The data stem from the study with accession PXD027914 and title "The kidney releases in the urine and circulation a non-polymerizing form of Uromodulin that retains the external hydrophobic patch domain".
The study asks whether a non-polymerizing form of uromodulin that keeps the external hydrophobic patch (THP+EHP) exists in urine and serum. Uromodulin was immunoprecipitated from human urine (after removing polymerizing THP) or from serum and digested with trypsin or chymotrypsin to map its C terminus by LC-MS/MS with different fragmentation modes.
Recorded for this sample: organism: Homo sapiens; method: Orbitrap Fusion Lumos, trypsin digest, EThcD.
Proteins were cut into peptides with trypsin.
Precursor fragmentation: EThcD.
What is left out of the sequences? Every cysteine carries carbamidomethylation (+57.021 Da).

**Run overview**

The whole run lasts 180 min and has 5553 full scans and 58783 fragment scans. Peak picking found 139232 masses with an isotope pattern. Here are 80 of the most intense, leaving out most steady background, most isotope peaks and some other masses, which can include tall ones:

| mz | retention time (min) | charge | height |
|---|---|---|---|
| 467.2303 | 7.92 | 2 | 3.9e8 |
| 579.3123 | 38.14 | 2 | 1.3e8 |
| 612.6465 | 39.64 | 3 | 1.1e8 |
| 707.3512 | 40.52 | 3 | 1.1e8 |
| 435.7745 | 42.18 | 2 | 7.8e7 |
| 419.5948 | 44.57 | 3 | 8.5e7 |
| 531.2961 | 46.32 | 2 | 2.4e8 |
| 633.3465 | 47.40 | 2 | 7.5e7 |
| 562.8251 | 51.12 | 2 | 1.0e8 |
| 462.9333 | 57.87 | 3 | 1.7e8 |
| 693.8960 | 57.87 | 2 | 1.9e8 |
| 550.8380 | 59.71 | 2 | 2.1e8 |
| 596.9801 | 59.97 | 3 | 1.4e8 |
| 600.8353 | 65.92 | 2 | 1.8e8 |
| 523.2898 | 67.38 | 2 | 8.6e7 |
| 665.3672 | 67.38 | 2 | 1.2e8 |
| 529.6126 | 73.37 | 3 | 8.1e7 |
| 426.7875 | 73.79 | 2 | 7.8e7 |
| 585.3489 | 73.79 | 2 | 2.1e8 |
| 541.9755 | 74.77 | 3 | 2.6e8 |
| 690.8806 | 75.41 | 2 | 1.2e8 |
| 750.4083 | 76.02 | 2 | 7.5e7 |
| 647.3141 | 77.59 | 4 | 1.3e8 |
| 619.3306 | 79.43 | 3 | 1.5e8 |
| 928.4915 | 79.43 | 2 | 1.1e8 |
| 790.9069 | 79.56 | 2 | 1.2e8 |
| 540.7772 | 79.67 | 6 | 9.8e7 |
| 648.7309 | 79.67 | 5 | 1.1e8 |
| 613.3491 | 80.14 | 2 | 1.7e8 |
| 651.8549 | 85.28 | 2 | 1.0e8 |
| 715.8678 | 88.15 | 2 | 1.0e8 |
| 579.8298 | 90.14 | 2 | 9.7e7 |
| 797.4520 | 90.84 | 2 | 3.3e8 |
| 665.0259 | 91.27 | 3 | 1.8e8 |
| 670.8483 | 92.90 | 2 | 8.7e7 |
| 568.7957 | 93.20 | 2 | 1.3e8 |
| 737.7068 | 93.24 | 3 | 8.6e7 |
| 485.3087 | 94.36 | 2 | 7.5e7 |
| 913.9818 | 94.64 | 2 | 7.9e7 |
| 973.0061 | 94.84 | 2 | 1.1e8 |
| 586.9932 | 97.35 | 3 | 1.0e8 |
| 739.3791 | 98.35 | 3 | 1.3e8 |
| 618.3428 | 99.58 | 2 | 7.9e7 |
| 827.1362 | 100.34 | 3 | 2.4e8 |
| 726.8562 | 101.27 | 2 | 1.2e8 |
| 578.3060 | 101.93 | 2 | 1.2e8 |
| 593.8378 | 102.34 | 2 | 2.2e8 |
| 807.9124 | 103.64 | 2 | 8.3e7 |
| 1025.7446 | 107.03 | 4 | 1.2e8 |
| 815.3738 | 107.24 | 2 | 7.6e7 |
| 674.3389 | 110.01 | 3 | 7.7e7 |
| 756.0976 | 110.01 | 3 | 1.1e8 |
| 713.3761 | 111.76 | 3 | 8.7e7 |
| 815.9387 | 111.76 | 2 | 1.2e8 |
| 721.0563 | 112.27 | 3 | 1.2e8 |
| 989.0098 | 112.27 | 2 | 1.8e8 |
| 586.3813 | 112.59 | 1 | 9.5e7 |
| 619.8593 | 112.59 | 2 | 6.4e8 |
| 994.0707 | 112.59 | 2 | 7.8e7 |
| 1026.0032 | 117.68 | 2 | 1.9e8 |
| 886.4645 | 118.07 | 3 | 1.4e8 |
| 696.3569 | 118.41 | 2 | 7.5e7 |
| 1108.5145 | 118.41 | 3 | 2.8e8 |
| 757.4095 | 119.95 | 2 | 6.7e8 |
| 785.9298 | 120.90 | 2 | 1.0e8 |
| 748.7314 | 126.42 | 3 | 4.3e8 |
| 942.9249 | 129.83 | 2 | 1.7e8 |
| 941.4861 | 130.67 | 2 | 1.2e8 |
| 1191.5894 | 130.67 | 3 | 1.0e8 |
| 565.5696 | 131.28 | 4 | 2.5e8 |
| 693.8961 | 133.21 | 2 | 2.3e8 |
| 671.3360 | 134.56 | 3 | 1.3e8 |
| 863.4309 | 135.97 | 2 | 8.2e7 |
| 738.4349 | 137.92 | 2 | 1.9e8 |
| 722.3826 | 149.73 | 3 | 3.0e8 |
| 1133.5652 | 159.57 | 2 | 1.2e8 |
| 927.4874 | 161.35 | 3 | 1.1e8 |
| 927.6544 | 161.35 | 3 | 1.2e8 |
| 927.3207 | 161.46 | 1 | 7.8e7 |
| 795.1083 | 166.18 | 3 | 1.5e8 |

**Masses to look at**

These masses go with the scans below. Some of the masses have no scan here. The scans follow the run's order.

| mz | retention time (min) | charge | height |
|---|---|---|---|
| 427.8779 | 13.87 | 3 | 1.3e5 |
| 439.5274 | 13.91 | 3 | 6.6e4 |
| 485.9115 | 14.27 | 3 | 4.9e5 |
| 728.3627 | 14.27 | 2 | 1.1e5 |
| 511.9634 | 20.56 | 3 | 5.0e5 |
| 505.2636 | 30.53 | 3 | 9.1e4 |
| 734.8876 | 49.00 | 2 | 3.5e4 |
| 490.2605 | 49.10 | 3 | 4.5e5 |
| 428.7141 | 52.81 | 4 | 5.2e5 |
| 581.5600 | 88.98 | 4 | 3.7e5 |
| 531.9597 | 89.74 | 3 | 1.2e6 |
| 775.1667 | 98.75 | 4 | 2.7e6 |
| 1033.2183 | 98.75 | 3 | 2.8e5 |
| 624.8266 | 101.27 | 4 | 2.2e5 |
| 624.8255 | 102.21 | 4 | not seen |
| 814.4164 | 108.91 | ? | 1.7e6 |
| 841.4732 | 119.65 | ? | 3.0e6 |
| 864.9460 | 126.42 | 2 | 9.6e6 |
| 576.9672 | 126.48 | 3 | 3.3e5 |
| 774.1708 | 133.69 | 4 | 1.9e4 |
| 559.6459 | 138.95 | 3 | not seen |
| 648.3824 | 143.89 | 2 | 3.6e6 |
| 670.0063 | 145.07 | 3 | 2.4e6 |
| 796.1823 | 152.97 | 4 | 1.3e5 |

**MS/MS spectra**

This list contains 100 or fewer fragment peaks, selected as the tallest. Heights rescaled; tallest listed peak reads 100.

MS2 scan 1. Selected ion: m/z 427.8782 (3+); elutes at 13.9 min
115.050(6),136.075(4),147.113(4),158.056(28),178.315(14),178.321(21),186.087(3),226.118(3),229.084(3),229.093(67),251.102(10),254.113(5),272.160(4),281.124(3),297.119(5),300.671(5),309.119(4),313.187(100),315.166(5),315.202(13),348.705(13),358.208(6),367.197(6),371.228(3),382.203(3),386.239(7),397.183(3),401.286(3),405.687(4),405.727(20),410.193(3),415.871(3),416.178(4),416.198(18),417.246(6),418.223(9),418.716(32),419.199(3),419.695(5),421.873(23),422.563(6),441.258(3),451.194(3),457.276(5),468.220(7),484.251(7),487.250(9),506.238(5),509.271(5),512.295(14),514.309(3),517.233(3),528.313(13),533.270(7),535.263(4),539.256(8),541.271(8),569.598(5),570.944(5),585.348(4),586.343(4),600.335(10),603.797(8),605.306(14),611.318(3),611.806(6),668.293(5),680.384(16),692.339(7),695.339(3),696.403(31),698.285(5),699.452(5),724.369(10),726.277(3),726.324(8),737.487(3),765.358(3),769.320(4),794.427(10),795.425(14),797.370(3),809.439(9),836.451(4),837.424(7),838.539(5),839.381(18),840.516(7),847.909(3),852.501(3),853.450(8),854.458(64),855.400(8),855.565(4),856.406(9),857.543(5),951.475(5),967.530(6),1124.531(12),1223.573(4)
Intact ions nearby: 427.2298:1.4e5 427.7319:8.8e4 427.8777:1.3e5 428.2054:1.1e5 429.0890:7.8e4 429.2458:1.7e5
Fragment ions: {"b3-H2O": 297.12, "y3": 417.25, "y7-NH3++": 418.22, "prec-H2O+++": 421.87, "y8++": 484.25, "z4": 514.31, "y9++": 541.27, "z5": 585.35, "c6": 698.29, "c7": 769.32, "z7": 836.45, "z8": 951.48, "c10": 1124.53}
Likeliest peptide: EANDNHALIER
P(correct): 90%

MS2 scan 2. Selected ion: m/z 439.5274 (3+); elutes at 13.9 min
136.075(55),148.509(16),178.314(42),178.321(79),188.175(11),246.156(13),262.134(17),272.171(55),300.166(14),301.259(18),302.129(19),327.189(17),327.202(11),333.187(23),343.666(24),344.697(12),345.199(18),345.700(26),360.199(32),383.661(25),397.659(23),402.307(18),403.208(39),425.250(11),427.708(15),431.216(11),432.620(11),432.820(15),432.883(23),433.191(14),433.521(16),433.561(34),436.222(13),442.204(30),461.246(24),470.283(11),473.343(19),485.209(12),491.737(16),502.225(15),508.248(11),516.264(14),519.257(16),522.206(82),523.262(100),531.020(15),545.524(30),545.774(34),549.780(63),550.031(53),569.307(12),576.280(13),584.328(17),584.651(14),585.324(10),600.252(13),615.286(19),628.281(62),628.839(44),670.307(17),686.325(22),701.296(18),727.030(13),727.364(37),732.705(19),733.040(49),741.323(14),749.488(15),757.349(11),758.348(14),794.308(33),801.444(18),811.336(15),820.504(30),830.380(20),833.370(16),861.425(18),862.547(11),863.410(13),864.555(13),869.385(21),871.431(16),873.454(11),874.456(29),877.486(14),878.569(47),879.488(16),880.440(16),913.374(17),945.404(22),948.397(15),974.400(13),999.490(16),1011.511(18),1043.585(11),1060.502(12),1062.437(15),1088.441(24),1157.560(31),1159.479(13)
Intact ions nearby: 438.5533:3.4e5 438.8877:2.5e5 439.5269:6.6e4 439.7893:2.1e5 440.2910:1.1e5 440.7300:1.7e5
Fragment ions: {"imm. Y": 136.08, "y2": 246.16, "y4++": 262.13, "y5++": 343.67, "y3": 360.20, "b6++": 397.66, "prec-H2O+++": 433.52, "c4": 485.21, "z4+H": 508.25, "y4": 523.26, "z9++": 600.25, "z5": 670.31, "y5": 686.33, "b6": 794.31, "c6": 811.34, "z6": 833.37, "z7": 948.40, "c7": 974.40, "z8": 1062.44, "c8": 1088.44, "c9": 1159.48}
Likeliest peptide: THNDYYYNAR
P(correct): 99%

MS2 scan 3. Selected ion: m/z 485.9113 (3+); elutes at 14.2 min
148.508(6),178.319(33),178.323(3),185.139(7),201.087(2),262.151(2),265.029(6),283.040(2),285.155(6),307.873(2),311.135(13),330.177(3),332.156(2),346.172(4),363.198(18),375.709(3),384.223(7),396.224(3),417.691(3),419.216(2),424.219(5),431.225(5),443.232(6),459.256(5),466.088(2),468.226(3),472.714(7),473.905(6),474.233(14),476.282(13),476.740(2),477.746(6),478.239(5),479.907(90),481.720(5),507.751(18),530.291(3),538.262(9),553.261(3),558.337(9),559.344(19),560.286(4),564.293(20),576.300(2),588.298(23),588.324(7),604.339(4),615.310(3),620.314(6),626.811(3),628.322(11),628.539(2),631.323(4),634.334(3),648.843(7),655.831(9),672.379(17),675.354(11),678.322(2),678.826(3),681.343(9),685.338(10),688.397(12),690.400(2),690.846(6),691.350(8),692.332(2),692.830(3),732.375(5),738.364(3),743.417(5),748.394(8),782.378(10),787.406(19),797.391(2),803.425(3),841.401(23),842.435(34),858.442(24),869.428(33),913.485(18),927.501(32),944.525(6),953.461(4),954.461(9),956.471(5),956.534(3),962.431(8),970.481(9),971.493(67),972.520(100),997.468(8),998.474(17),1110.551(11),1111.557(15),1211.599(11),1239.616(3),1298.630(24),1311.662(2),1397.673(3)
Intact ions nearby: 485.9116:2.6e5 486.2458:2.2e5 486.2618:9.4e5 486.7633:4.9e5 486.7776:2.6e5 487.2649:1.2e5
Fragment ions: {"b2": 201.09, "y2": 262.15, "b3-H2O": 311.14, "c3": 346.17, "y3": 363.20, "b8-H2O++": 417.69, "y11+++": 419.22, "b4-H2O": 424.22, "y8++": 443.23, "c4": 459.26, "y4": 476.28, "prec-H2O+++": 479.91, "b9-H2O++": 481.72, "y9++": 507.75, "b10-H2O++": 538.26, "b5-H2O": 553.26, "y10++": 564.29, "c5": 588.30, "z5": 588.32, "y5": 604.34, "z11++": 620.31, "y11++": 628.32, "z12++": 655.83, "z6": 675.35, "z7": 732.38, "y7": 748.39, "c7": 782.38, "b9-H2O": 962.43, "c9": 997.47, "z9": 998.47, "c10": 1110.55, "z10": 1111.56, "c11": 1211.60, "z11": 1239.62, "c12": 1298.63, "z12+H": 1311.66}
Likeliest peptide: EAQLEHGSQITSR
P(correct): 99%

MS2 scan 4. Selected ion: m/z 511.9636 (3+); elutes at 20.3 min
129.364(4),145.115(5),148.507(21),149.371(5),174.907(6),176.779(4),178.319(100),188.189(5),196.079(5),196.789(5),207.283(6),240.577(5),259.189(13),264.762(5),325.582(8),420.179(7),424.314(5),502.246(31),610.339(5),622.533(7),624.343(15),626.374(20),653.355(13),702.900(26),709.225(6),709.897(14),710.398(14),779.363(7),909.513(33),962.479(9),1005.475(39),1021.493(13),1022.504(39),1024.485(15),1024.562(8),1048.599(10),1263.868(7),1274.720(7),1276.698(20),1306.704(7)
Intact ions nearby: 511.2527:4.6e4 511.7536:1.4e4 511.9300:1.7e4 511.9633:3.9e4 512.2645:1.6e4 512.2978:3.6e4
Fragment ions: {"z2": 259.19, "c11++": 610.34, "c5": 624.34, "z6": 626.37, "z12++": 653.36, "c13++": 702.90, "z13++": 709.90, "z13++ 13C": 710.40, "c8": 909.51, "z10": 1048.60, "c12": 1276.70, "z12+H": 1306.70}
Likeliest peptide: VLQEHALTNVPGKK
P(correct): 99%

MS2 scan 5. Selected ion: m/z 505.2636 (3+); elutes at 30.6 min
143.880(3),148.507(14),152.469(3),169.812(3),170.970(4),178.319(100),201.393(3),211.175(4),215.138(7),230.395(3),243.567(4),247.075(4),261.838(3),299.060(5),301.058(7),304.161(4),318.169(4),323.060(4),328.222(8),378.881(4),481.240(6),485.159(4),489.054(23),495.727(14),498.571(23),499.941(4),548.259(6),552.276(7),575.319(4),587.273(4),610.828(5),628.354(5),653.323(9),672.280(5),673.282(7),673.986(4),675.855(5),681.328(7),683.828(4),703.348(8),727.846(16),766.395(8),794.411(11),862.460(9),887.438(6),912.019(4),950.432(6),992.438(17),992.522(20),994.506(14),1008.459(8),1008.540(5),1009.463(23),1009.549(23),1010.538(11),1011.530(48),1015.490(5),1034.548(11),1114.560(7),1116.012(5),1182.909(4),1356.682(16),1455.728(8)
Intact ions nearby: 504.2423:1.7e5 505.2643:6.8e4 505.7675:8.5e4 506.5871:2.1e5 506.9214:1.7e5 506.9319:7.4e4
Fragment ions: {"y2": 304.16, "c5": 481.24, "c6": 552.28, "y10++": 575.32, "z11++": 610.83, "z5": 628.35, "c7": 653.32, "y13++": 675.86, "z7": 862.46, "c9": 887.44, "c10": 1015.49, "z9": 1034.55, "c11": 1114.56, "c13": 1356.68}
Likeliest peptide: YGGSVATHPQVIER
P(correct): 99%

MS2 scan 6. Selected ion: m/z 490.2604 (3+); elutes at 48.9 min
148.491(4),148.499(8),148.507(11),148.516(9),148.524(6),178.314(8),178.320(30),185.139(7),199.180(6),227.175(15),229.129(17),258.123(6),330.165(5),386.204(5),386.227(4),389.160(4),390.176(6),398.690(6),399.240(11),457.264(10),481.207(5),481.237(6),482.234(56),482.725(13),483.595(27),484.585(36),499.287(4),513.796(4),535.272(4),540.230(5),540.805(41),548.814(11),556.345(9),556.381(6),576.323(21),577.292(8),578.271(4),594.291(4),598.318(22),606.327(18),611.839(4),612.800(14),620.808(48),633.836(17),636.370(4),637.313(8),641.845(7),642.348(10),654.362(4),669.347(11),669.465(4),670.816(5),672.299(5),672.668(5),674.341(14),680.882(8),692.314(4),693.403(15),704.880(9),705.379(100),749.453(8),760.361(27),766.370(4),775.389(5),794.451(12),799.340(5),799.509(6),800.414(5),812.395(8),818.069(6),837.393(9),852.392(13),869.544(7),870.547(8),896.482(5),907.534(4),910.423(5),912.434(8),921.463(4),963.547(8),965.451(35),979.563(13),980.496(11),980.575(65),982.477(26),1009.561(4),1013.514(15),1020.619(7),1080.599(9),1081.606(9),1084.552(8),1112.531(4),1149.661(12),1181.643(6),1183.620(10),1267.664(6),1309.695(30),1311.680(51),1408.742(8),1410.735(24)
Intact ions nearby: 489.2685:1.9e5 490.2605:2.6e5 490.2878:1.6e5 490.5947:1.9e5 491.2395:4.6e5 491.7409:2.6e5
Fragment ions: {"b2": 258.12, "z3": 386.23, "c3": 390.18, "y7++": 399.24, "z4": 457.26, "prec-NH3+++": 484.59, "z10++": 540.81, "y10++": 548.81, "z11++": 598.32, "y11++": 606.33, "z12++": 633.84, "y12++": 641.85, "y12++ 13C": 642.35, "b6": 672.30, "c7": 760.36, "z8": 896.48, "z9": 1009.56, "c9": 1013.51, "z10": 1080.60, "z10+H": 1081.61, "c10": 1084.55, "c11": 1183.62, "c12": 1311.68}
Likeliest peptide: WADAIDARPAVQR
P(correct): 99%

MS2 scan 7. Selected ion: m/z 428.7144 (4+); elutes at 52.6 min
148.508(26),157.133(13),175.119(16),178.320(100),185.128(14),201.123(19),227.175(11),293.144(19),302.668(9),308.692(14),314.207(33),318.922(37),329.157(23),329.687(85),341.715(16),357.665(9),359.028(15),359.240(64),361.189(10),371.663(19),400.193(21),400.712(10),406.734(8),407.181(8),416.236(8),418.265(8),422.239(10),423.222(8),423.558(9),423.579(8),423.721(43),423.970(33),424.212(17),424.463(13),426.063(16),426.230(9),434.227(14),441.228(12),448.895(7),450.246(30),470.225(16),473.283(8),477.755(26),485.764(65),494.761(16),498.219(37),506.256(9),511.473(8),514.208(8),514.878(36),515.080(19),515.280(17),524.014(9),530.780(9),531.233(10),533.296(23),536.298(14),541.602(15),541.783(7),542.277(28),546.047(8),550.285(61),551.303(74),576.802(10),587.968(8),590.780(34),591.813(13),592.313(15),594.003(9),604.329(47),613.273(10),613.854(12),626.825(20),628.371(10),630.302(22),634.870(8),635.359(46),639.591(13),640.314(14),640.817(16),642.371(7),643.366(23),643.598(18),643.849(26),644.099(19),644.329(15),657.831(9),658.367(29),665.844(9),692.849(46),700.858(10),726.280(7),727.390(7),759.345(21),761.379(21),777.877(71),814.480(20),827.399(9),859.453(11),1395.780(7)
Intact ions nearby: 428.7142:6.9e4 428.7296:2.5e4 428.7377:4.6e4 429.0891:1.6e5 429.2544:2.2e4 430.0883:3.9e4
Fragment ions: {"y1": 175.12, "c3": 329.16, "b7++": 371.66, "c4": 400.19, "y6++": 400.71, "b8++": 407.18, "prec-H2O++++": 424.21, "prec-H2O++++ 13C": 424.46, "z3": 434.23, "y3": 450.25, "z8++": 477.76, "y8++": 485.76, "b5": 514.21, "c5": 531.23, "z4": 533.30, "z9++": 542.28, "y9++": 550.29, "c11++": 590.78, "z10++": 591.81, "z10++ 13C": 592.31, "b6": 613.27, "c6": 630.30, "c12++": 640.31, "c12++ 13C": 640.82, "z12++": 692.85, "y12++": 700.86, "c7": 759.35, "z13++": 761.38, "c14++": 777.88}
Likeliest peptide: SSHAMVEAVNHVFQR
P(correct): 99%

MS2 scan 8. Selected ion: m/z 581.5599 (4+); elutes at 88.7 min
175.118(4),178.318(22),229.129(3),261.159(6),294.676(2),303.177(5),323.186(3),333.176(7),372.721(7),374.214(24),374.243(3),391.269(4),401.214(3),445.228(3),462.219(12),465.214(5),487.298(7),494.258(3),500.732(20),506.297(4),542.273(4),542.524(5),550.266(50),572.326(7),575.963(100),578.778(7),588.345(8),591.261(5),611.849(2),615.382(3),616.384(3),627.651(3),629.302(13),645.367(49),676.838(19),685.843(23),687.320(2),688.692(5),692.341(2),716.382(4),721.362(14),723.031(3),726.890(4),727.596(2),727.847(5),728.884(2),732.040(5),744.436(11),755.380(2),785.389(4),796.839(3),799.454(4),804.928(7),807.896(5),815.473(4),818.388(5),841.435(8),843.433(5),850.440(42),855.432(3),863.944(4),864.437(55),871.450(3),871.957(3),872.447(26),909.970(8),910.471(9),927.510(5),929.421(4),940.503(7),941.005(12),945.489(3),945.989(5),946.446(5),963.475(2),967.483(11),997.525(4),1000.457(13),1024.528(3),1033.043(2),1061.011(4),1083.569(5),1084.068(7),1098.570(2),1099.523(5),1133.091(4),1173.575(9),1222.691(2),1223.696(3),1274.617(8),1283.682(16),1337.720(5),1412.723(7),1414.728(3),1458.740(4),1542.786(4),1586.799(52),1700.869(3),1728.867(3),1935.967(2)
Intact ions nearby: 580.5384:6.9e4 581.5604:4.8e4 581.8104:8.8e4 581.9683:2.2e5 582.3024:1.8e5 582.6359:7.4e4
Fragment ions: {"y1": 175.12, "b2": 261.16, "b3": 374.24, "c3": 391.27, "z4": 445.23, "z9++": 494.26, "c4": 506.30, "c10++": 611.85, "z7": 716.38, "z13++": 728.88, "z19+++": 732.04, "c13++": 804.93, "z15++": 841.44, "z16++": 909.97, "z16++ 13C": 910.47, "c16++": 940.50, "c16++ 13C": 941.01, "z17++": 967.48, "c17++": 997.53, "b18++": 1024.53, "c18++": 1033.04, "c19++": 1083.57, "c19++ 13C": 1084.07, "c10": 1222.69, "c10 13C": 1223.70, "c11": 1337.72}
Likeliest peptide: LFLDHPQQILDRDTIGNATR
P(correct): 90%
Another precursor seems to contribute: ISDEELNQAVGTIAQR/3 at m/z 581.97, with y2 303.18, y3 374.21, y4 487.30, y5 588.35, y6 645.37, b6 687.32, y7 744.44, y8 815.47, b8 929.42, b9 1000.46, b10 1099.52

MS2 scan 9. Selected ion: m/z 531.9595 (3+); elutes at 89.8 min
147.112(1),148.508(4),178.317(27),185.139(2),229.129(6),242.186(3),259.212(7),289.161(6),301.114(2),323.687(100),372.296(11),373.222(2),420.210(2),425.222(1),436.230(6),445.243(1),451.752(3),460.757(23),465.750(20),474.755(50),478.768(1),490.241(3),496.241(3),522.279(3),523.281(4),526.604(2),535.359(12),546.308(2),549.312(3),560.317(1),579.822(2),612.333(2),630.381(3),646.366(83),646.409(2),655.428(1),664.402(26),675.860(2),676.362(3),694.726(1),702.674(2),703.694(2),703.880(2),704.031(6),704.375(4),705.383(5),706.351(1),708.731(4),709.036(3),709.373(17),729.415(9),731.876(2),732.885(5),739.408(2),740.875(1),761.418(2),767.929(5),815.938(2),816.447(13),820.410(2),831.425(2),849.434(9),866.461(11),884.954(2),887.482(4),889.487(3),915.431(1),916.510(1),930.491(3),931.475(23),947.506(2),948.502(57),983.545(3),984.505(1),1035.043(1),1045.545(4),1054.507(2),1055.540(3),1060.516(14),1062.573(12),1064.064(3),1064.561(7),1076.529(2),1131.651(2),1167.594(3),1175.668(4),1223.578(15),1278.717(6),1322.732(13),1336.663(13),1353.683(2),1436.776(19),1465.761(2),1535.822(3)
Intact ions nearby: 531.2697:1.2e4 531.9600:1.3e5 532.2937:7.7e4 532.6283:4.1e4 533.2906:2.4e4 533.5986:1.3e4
Fragment ions: {"b2": 242.19, "c2": 259.21, "y2": 289.16, "y5++": 323.69, "c3": 372.30, "y6++": 373.22, "z3": 420.21, "b7++": 425.22, "y3": 436.23, "b8-H2O++": 465.75, "b8++": 474.76, "b9++": 523.28, "c4": 535.36, "y4": 549.31, "b10++": 579.82, "y5": 646.37, "c5": 664.40, "z6": 729.42, "z12++": 732.89, "z7": 816.45, "b7-H2O": 831.43, "b7": 849.43, "c7": 866.46, "b8-H2O": 930.49, "z8": 931.48, "b8": 948.50, "b9": 1045.55, "z9": 1060.52, "c9": 1062.57, "y9": 1076.53, "c10": 1175.67, "z10": 1223.58, "c11": 1322.73, "z11": 1336.66, "c12": 1436.78, "z12+H": 1465.76}
Likeliest peptide: IKLYEDSVPLFNR
P(correct): 99%

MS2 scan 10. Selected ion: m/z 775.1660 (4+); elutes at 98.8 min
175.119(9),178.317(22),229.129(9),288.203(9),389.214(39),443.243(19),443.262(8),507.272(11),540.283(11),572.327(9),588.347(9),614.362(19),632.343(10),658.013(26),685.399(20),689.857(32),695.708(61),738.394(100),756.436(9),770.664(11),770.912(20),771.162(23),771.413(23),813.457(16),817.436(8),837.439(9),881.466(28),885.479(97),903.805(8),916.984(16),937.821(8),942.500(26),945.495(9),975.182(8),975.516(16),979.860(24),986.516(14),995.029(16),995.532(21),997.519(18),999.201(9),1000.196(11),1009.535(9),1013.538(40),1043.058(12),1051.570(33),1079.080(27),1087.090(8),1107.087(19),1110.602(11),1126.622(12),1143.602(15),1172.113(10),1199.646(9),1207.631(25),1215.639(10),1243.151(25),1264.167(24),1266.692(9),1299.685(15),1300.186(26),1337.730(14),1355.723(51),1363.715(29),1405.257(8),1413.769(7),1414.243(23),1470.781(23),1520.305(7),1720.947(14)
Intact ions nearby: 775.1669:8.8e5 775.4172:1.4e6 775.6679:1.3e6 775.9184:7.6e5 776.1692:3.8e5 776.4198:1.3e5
Fragment ions: {"y1": 175.12, "y2": 288.20, "c4": 389.21, "y8++": 443.24, "y9++": 507.27, "c11++": 540.28, "z5": 572.33, "y5": 588.35, "c6": 614.36, "c13++": 632.34, "b21+++": 658.01, "c7": 685.40, "c14++": 689.86, "b22+++": 695.71, "b23+++": 738.39, "c8": 756.44, "prec-H2O++++": 770.66, "prec-NH3++++": 770.91, "prec-NH3++++ 13C": 771.16, "prec-NH3++++ 13C2": 771.41, "c9": 813.46, "c17++": 817.44, "b26+++": 837.44, "c18++": 881.47, "y8": 885.48, "b28+++": 903.81, "c19++": 916.98, "c10": 942.50, "c20++": 945.50, "b30+++": 975.18, "b30+++ 13C": 975.52, "z29+++": 979.86, "b21++": 986.52, "c21++": 995.03, "y9-H2O": 995.53, "z9": 997.52, "y9": 1013.54, "b22++": 1043.06, "c22++": 1051.57, "z21++": 1079.08, "y21++": 1087.09, "b23++": 1107.09, "z10": 1110.60, "y10": 1126.62, "z22++": 1143.60, "z23++": 1172.11, "c25++": 1199.65, "z24++": 1207.63, "y24++": 1215.64, "z25++": 1243.15, "c26++": 1264.17, "z12": 1266.69, "y26++": 1299.69, "y26++ 13C": 1300.19, "z13": 1337.73, "z27++": 1355.72, "z28++": 1405.26, "c29++": 1414.24, "c30++": 1470.78, "z17": 1720.95}
Likeliest peptide: SGQVKPAAGEHAIDAALQAGVLQPAEAQTLR
P(correct): 99%

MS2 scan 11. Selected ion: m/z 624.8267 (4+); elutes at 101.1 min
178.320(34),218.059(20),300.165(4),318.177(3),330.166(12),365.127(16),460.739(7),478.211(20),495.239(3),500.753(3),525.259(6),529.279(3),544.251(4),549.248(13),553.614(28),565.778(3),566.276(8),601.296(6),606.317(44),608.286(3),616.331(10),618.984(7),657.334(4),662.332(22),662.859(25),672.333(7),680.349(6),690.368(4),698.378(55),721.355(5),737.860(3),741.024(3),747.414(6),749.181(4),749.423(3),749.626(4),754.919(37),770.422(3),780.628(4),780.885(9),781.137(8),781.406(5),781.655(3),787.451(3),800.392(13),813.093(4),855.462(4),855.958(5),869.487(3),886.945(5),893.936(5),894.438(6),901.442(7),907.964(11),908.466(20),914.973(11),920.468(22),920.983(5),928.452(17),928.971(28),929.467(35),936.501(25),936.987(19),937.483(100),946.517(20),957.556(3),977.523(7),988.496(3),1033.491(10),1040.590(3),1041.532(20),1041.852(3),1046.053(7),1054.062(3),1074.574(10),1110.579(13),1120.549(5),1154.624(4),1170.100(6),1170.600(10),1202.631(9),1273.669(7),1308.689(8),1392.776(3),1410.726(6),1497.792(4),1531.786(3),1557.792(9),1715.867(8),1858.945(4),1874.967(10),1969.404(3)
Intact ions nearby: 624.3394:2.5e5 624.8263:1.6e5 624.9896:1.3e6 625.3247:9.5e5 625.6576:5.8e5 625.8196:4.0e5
Fragment ions: {"z8++": 500.75, "c4": 544.25, "c5": 657.33, "z11++": 672.33, "y11++": 680.35, "y12++": 737.86, "c6": 770.42, "c7": 869.49, "c15++": 893.94, "c15++ 13C": 894.44, "z16++": 920.98, "z17++": 977.52, "z18++": 1046.05, "y18++": 1054.06, "z19++": 1110.58, "c10": 1154.62, "c20++": 1170.10, "c20++ 13C": 1170.60, "c13": 1497.79}
Likeliest peptide: PYEHILVAVDLTEECDPVIKR
P(correct): 90%

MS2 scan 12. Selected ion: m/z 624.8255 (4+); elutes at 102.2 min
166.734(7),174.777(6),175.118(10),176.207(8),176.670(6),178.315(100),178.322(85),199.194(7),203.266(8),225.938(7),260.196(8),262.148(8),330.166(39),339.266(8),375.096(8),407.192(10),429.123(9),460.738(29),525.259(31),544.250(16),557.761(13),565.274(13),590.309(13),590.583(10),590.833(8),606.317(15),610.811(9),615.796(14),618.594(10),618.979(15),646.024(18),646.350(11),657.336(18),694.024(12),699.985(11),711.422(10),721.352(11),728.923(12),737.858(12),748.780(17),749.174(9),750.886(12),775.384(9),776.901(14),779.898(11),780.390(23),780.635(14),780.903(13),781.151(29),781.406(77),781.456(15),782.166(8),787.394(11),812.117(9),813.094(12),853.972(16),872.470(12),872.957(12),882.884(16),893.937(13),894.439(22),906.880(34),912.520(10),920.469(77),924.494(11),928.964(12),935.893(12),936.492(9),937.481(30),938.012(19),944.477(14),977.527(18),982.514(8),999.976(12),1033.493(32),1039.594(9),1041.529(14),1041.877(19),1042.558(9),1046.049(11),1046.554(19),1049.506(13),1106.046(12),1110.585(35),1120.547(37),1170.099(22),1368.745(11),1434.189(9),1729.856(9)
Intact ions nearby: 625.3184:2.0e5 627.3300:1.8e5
The same precursor as scan 11. Shared peaks include that scan's c4, c5, c15++, c20++, y12++, z17++, z18++ and z19++.
Fragment ions: {"y1": 175.12, "internal-DLT": 330.17, "c3": 407.19, "y13+++": 525.26, "c4": 544.25, "z9++": 565.27, "z10++": 615.80, "c5": 657.34, "z6": 711.42, "y12++": 737.86, "c20+++": 780.39, "y13++": 787.39, "c15++": 893.94, "c15++ 13C": 894.44, "y16-NH3++": 920.47, "z17++": 977.53, "c17++": 999.98, "c9": 1039.59, "z18++": 1046.05, "z18++ 13C": 1046.55, "c18++": 1049.51, "c19++": 1106.05, "z19++": 1110.59, "c20++": 1170.10, "c12": 1368.75}
Likeliest peptide: PYEHILVAVDLTEECDPVIKR
P(correct): 99%

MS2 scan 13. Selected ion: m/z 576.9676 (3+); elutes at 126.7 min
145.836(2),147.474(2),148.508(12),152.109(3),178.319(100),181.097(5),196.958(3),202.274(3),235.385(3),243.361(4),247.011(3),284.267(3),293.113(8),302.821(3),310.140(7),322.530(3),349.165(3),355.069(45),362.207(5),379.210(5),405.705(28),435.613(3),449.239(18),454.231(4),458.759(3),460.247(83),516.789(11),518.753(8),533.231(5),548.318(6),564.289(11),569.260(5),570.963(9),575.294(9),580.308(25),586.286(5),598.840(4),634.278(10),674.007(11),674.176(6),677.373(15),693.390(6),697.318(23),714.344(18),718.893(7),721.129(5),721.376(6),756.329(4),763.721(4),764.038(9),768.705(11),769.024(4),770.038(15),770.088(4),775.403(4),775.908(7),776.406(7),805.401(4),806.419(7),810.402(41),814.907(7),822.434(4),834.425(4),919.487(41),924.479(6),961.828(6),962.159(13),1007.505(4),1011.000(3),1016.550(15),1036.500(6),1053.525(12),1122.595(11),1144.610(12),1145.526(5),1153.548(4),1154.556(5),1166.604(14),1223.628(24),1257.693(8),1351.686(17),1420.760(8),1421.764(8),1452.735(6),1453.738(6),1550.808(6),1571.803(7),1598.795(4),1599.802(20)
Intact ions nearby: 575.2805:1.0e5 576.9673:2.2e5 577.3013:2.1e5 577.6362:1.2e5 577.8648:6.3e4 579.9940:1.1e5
Fragment ions: {"c1": 181.10, "b2": 293.11, "c2": 310.14, "z3": 379.21, "y8++": 460.25, "y9++": 516.79, "z5": 564.29, "b4": 569.26, "prec-H2O+++": 570.96, "y5": 580.31, "c4": 586.29, "z6": 677.37, "y6": 693.39, "b5": 697.32, "c5": 714.34, "y12++": 718.89, "z13++": 775.40, "z13++ 13C": 775.91, "z13++ 13C2": 776.41, "y7-NH3": 805.40, "z7": 806.42, "b6": 810.40, "y7": 822.43, "y8": 919.49, "c7": 924.48, "z9": 1016.55, "b8": 1036.50, "c8": 1053.53, "z10": 1144.61, "c9": 1166.60, "c10": 1223.63, "z11": 1257.69, "c11": 1351.69, "z12": 1420.76, "z12+H": 1421.76, "c12": 1452.74, "c12 13C": 1453.74, "z13+H": 1550.81, "c13-H": 1598.80, "c13": 1599.80}
Likeliest peptide: YEYIQLPEIGQTFK
P(correct): 99%

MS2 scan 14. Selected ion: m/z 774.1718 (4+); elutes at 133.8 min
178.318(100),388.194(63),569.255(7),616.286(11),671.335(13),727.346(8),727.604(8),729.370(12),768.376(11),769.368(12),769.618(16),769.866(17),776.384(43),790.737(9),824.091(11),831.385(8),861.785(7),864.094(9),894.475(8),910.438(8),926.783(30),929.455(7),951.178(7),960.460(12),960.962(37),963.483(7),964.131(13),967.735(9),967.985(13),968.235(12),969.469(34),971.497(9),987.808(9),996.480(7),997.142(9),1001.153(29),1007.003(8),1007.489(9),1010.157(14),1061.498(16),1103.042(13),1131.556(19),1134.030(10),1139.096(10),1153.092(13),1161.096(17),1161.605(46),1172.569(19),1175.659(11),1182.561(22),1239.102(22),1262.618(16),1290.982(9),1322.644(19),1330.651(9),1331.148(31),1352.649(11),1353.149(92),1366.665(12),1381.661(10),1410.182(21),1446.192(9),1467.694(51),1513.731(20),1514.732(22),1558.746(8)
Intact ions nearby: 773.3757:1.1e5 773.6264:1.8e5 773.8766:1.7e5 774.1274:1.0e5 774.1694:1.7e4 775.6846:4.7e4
Fragment ions: none
Likeliest peptide: not identified

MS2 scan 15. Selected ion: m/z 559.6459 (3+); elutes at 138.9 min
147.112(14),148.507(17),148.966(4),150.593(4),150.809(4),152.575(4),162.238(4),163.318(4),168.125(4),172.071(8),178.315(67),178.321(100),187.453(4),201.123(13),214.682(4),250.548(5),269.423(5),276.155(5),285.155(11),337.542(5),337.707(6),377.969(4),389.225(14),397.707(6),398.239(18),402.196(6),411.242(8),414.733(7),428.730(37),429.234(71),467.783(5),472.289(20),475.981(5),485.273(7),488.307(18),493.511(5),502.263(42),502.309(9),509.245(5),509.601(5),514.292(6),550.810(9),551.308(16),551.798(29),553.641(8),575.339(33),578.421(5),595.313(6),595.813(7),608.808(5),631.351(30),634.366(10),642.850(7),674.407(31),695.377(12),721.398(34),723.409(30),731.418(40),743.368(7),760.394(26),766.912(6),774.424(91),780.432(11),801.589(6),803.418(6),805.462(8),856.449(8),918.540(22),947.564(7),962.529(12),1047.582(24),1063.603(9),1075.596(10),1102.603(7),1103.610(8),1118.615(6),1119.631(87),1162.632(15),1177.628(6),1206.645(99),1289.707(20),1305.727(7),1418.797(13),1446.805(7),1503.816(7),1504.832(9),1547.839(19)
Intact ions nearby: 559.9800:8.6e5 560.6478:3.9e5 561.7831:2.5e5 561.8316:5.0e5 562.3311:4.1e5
Fragment ions: {"y1": 147.11, "internal-SL": 201.12, "y2": 276.16, "y6++": 337.71, "c3": 389.23, "y7++": 411.24, "b7++": 428.73, "internal-SLVE": 429.23, "y8++": 467.78, "z4": 472.29, "y4": 488.31, "b8++": 502.26, "c4": 502.31, "b9++": 551.80, "prec-H2O+++": 553.64, "y5": 575.34, "b10++": 595.31, "b10++ 13C": 595.81, "c5": 631.35, "b11-H2O++": 642.85, "y6": 674.41, "z12++": 723.41, "y12++": 731.42, "b6": 743.37, "c6": 760.39, "c13++": 774.42, "z13++": 780.43, "z7": 805.46, "b7": 856.45, "z8": 918.54, "z9": 1047.58, "y9": 1063.60, "z10+H": 1177.63, "c10": 1206.65, "z11": 1289.71, "y11": 1305.73, "c12": 1418.80, "c13": 1547.84}
Likeliest peptide: TNRLEELFVSLVEK
P(correct): 99%

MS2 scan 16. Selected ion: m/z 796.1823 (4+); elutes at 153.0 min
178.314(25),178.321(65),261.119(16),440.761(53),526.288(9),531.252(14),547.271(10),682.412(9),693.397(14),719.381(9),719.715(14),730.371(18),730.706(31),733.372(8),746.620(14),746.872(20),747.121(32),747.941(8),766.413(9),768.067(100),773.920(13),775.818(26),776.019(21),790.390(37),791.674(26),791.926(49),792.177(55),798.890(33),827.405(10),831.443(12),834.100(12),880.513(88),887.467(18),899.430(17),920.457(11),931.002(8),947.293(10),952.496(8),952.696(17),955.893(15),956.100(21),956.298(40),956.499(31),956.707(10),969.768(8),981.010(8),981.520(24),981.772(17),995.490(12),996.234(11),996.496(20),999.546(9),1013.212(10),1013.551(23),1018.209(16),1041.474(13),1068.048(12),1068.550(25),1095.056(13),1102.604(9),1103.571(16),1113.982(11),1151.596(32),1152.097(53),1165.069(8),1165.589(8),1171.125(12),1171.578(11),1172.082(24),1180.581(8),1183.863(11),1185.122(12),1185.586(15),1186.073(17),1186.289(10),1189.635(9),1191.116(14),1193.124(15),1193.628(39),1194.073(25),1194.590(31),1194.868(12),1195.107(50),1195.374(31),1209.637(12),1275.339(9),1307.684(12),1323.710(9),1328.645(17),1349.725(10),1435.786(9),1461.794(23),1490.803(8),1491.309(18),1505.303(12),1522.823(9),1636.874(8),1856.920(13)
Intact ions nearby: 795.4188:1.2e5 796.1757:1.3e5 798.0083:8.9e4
Fragment ions: {"c3": 261.12, "y8++": 440.76, "y6": 682.41, "b20+++": 730.37, "b20+++ 13C": 730.71, "b21+++": 768.07, "z14++": 773.92, "prec-H2O++++": 791.67, "prec-NH3++++": 791.93, "prec-NH3++++ 13C": 792.18, "b23+++": 834.10, "y8": 880.51, "c16++": 887.47, "z17++": 931.00, "z18++": 981.52, "c19++": 1068.05, "c19++ 13C": 1068.55, "b20++": 1095.06, "c20++": 1103.57, "b21++": 1151.60, "b21++ 13C": 1152.10, "b22-H2O++": 1191.12, "c24++": 1307.68, "c13": 1435.79, "z26++": 1461.79, "c14": 1522.82, "c15": 1636.87}
Likeliest peptide: EGGKPFYALLQTLSNHTPYALPTPLPVEK
P(correct): 90%

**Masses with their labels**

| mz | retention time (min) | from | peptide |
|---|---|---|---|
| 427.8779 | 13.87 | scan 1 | EANDNHALIER |
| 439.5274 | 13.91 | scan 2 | THNDYYYNAR |
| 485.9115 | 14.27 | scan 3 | EAQLEHGSQITSR |
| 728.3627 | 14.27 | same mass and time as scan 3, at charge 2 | EAQLEHGSQITSR |
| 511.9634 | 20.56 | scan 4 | VLQEHALTNVPGKK |
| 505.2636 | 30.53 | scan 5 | YGGSVATHPQVIER |
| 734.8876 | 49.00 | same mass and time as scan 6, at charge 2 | WADAIDARPAVQR |
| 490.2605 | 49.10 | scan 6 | WADAIDARPAVQR |
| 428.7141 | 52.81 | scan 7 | SSHAMVEAVNHVFQR |
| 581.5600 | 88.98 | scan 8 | LFLDHPQQILDRDTIGNATR |
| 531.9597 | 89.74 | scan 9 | IKLYEDSVPLFNR |
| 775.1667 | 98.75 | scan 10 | SGQVKPAAGEHAIDAALQAGVLQPAEAQTLR |
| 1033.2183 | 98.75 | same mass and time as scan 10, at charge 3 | SGQVKPAAGEHAIDAALQAGVLQPAEAQTLR |
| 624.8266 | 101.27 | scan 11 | PYEHILVAVDLTEECDPVIKR |
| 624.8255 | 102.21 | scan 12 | PYEHILVAVDLTEECDPVIKR |
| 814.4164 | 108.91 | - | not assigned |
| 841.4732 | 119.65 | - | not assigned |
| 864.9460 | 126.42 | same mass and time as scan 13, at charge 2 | YEYIQLPEIGQTFK |
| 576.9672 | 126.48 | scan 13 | YEYIQLPEIGQTFK |
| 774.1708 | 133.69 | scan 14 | not assigned |
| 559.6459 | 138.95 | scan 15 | TNRLEELFVSLVEK |
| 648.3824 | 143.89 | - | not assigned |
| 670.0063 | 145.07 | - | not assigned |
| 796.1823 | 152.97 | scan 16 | EGGKPFYALLQTLSNHTPYALPTPLPVEK |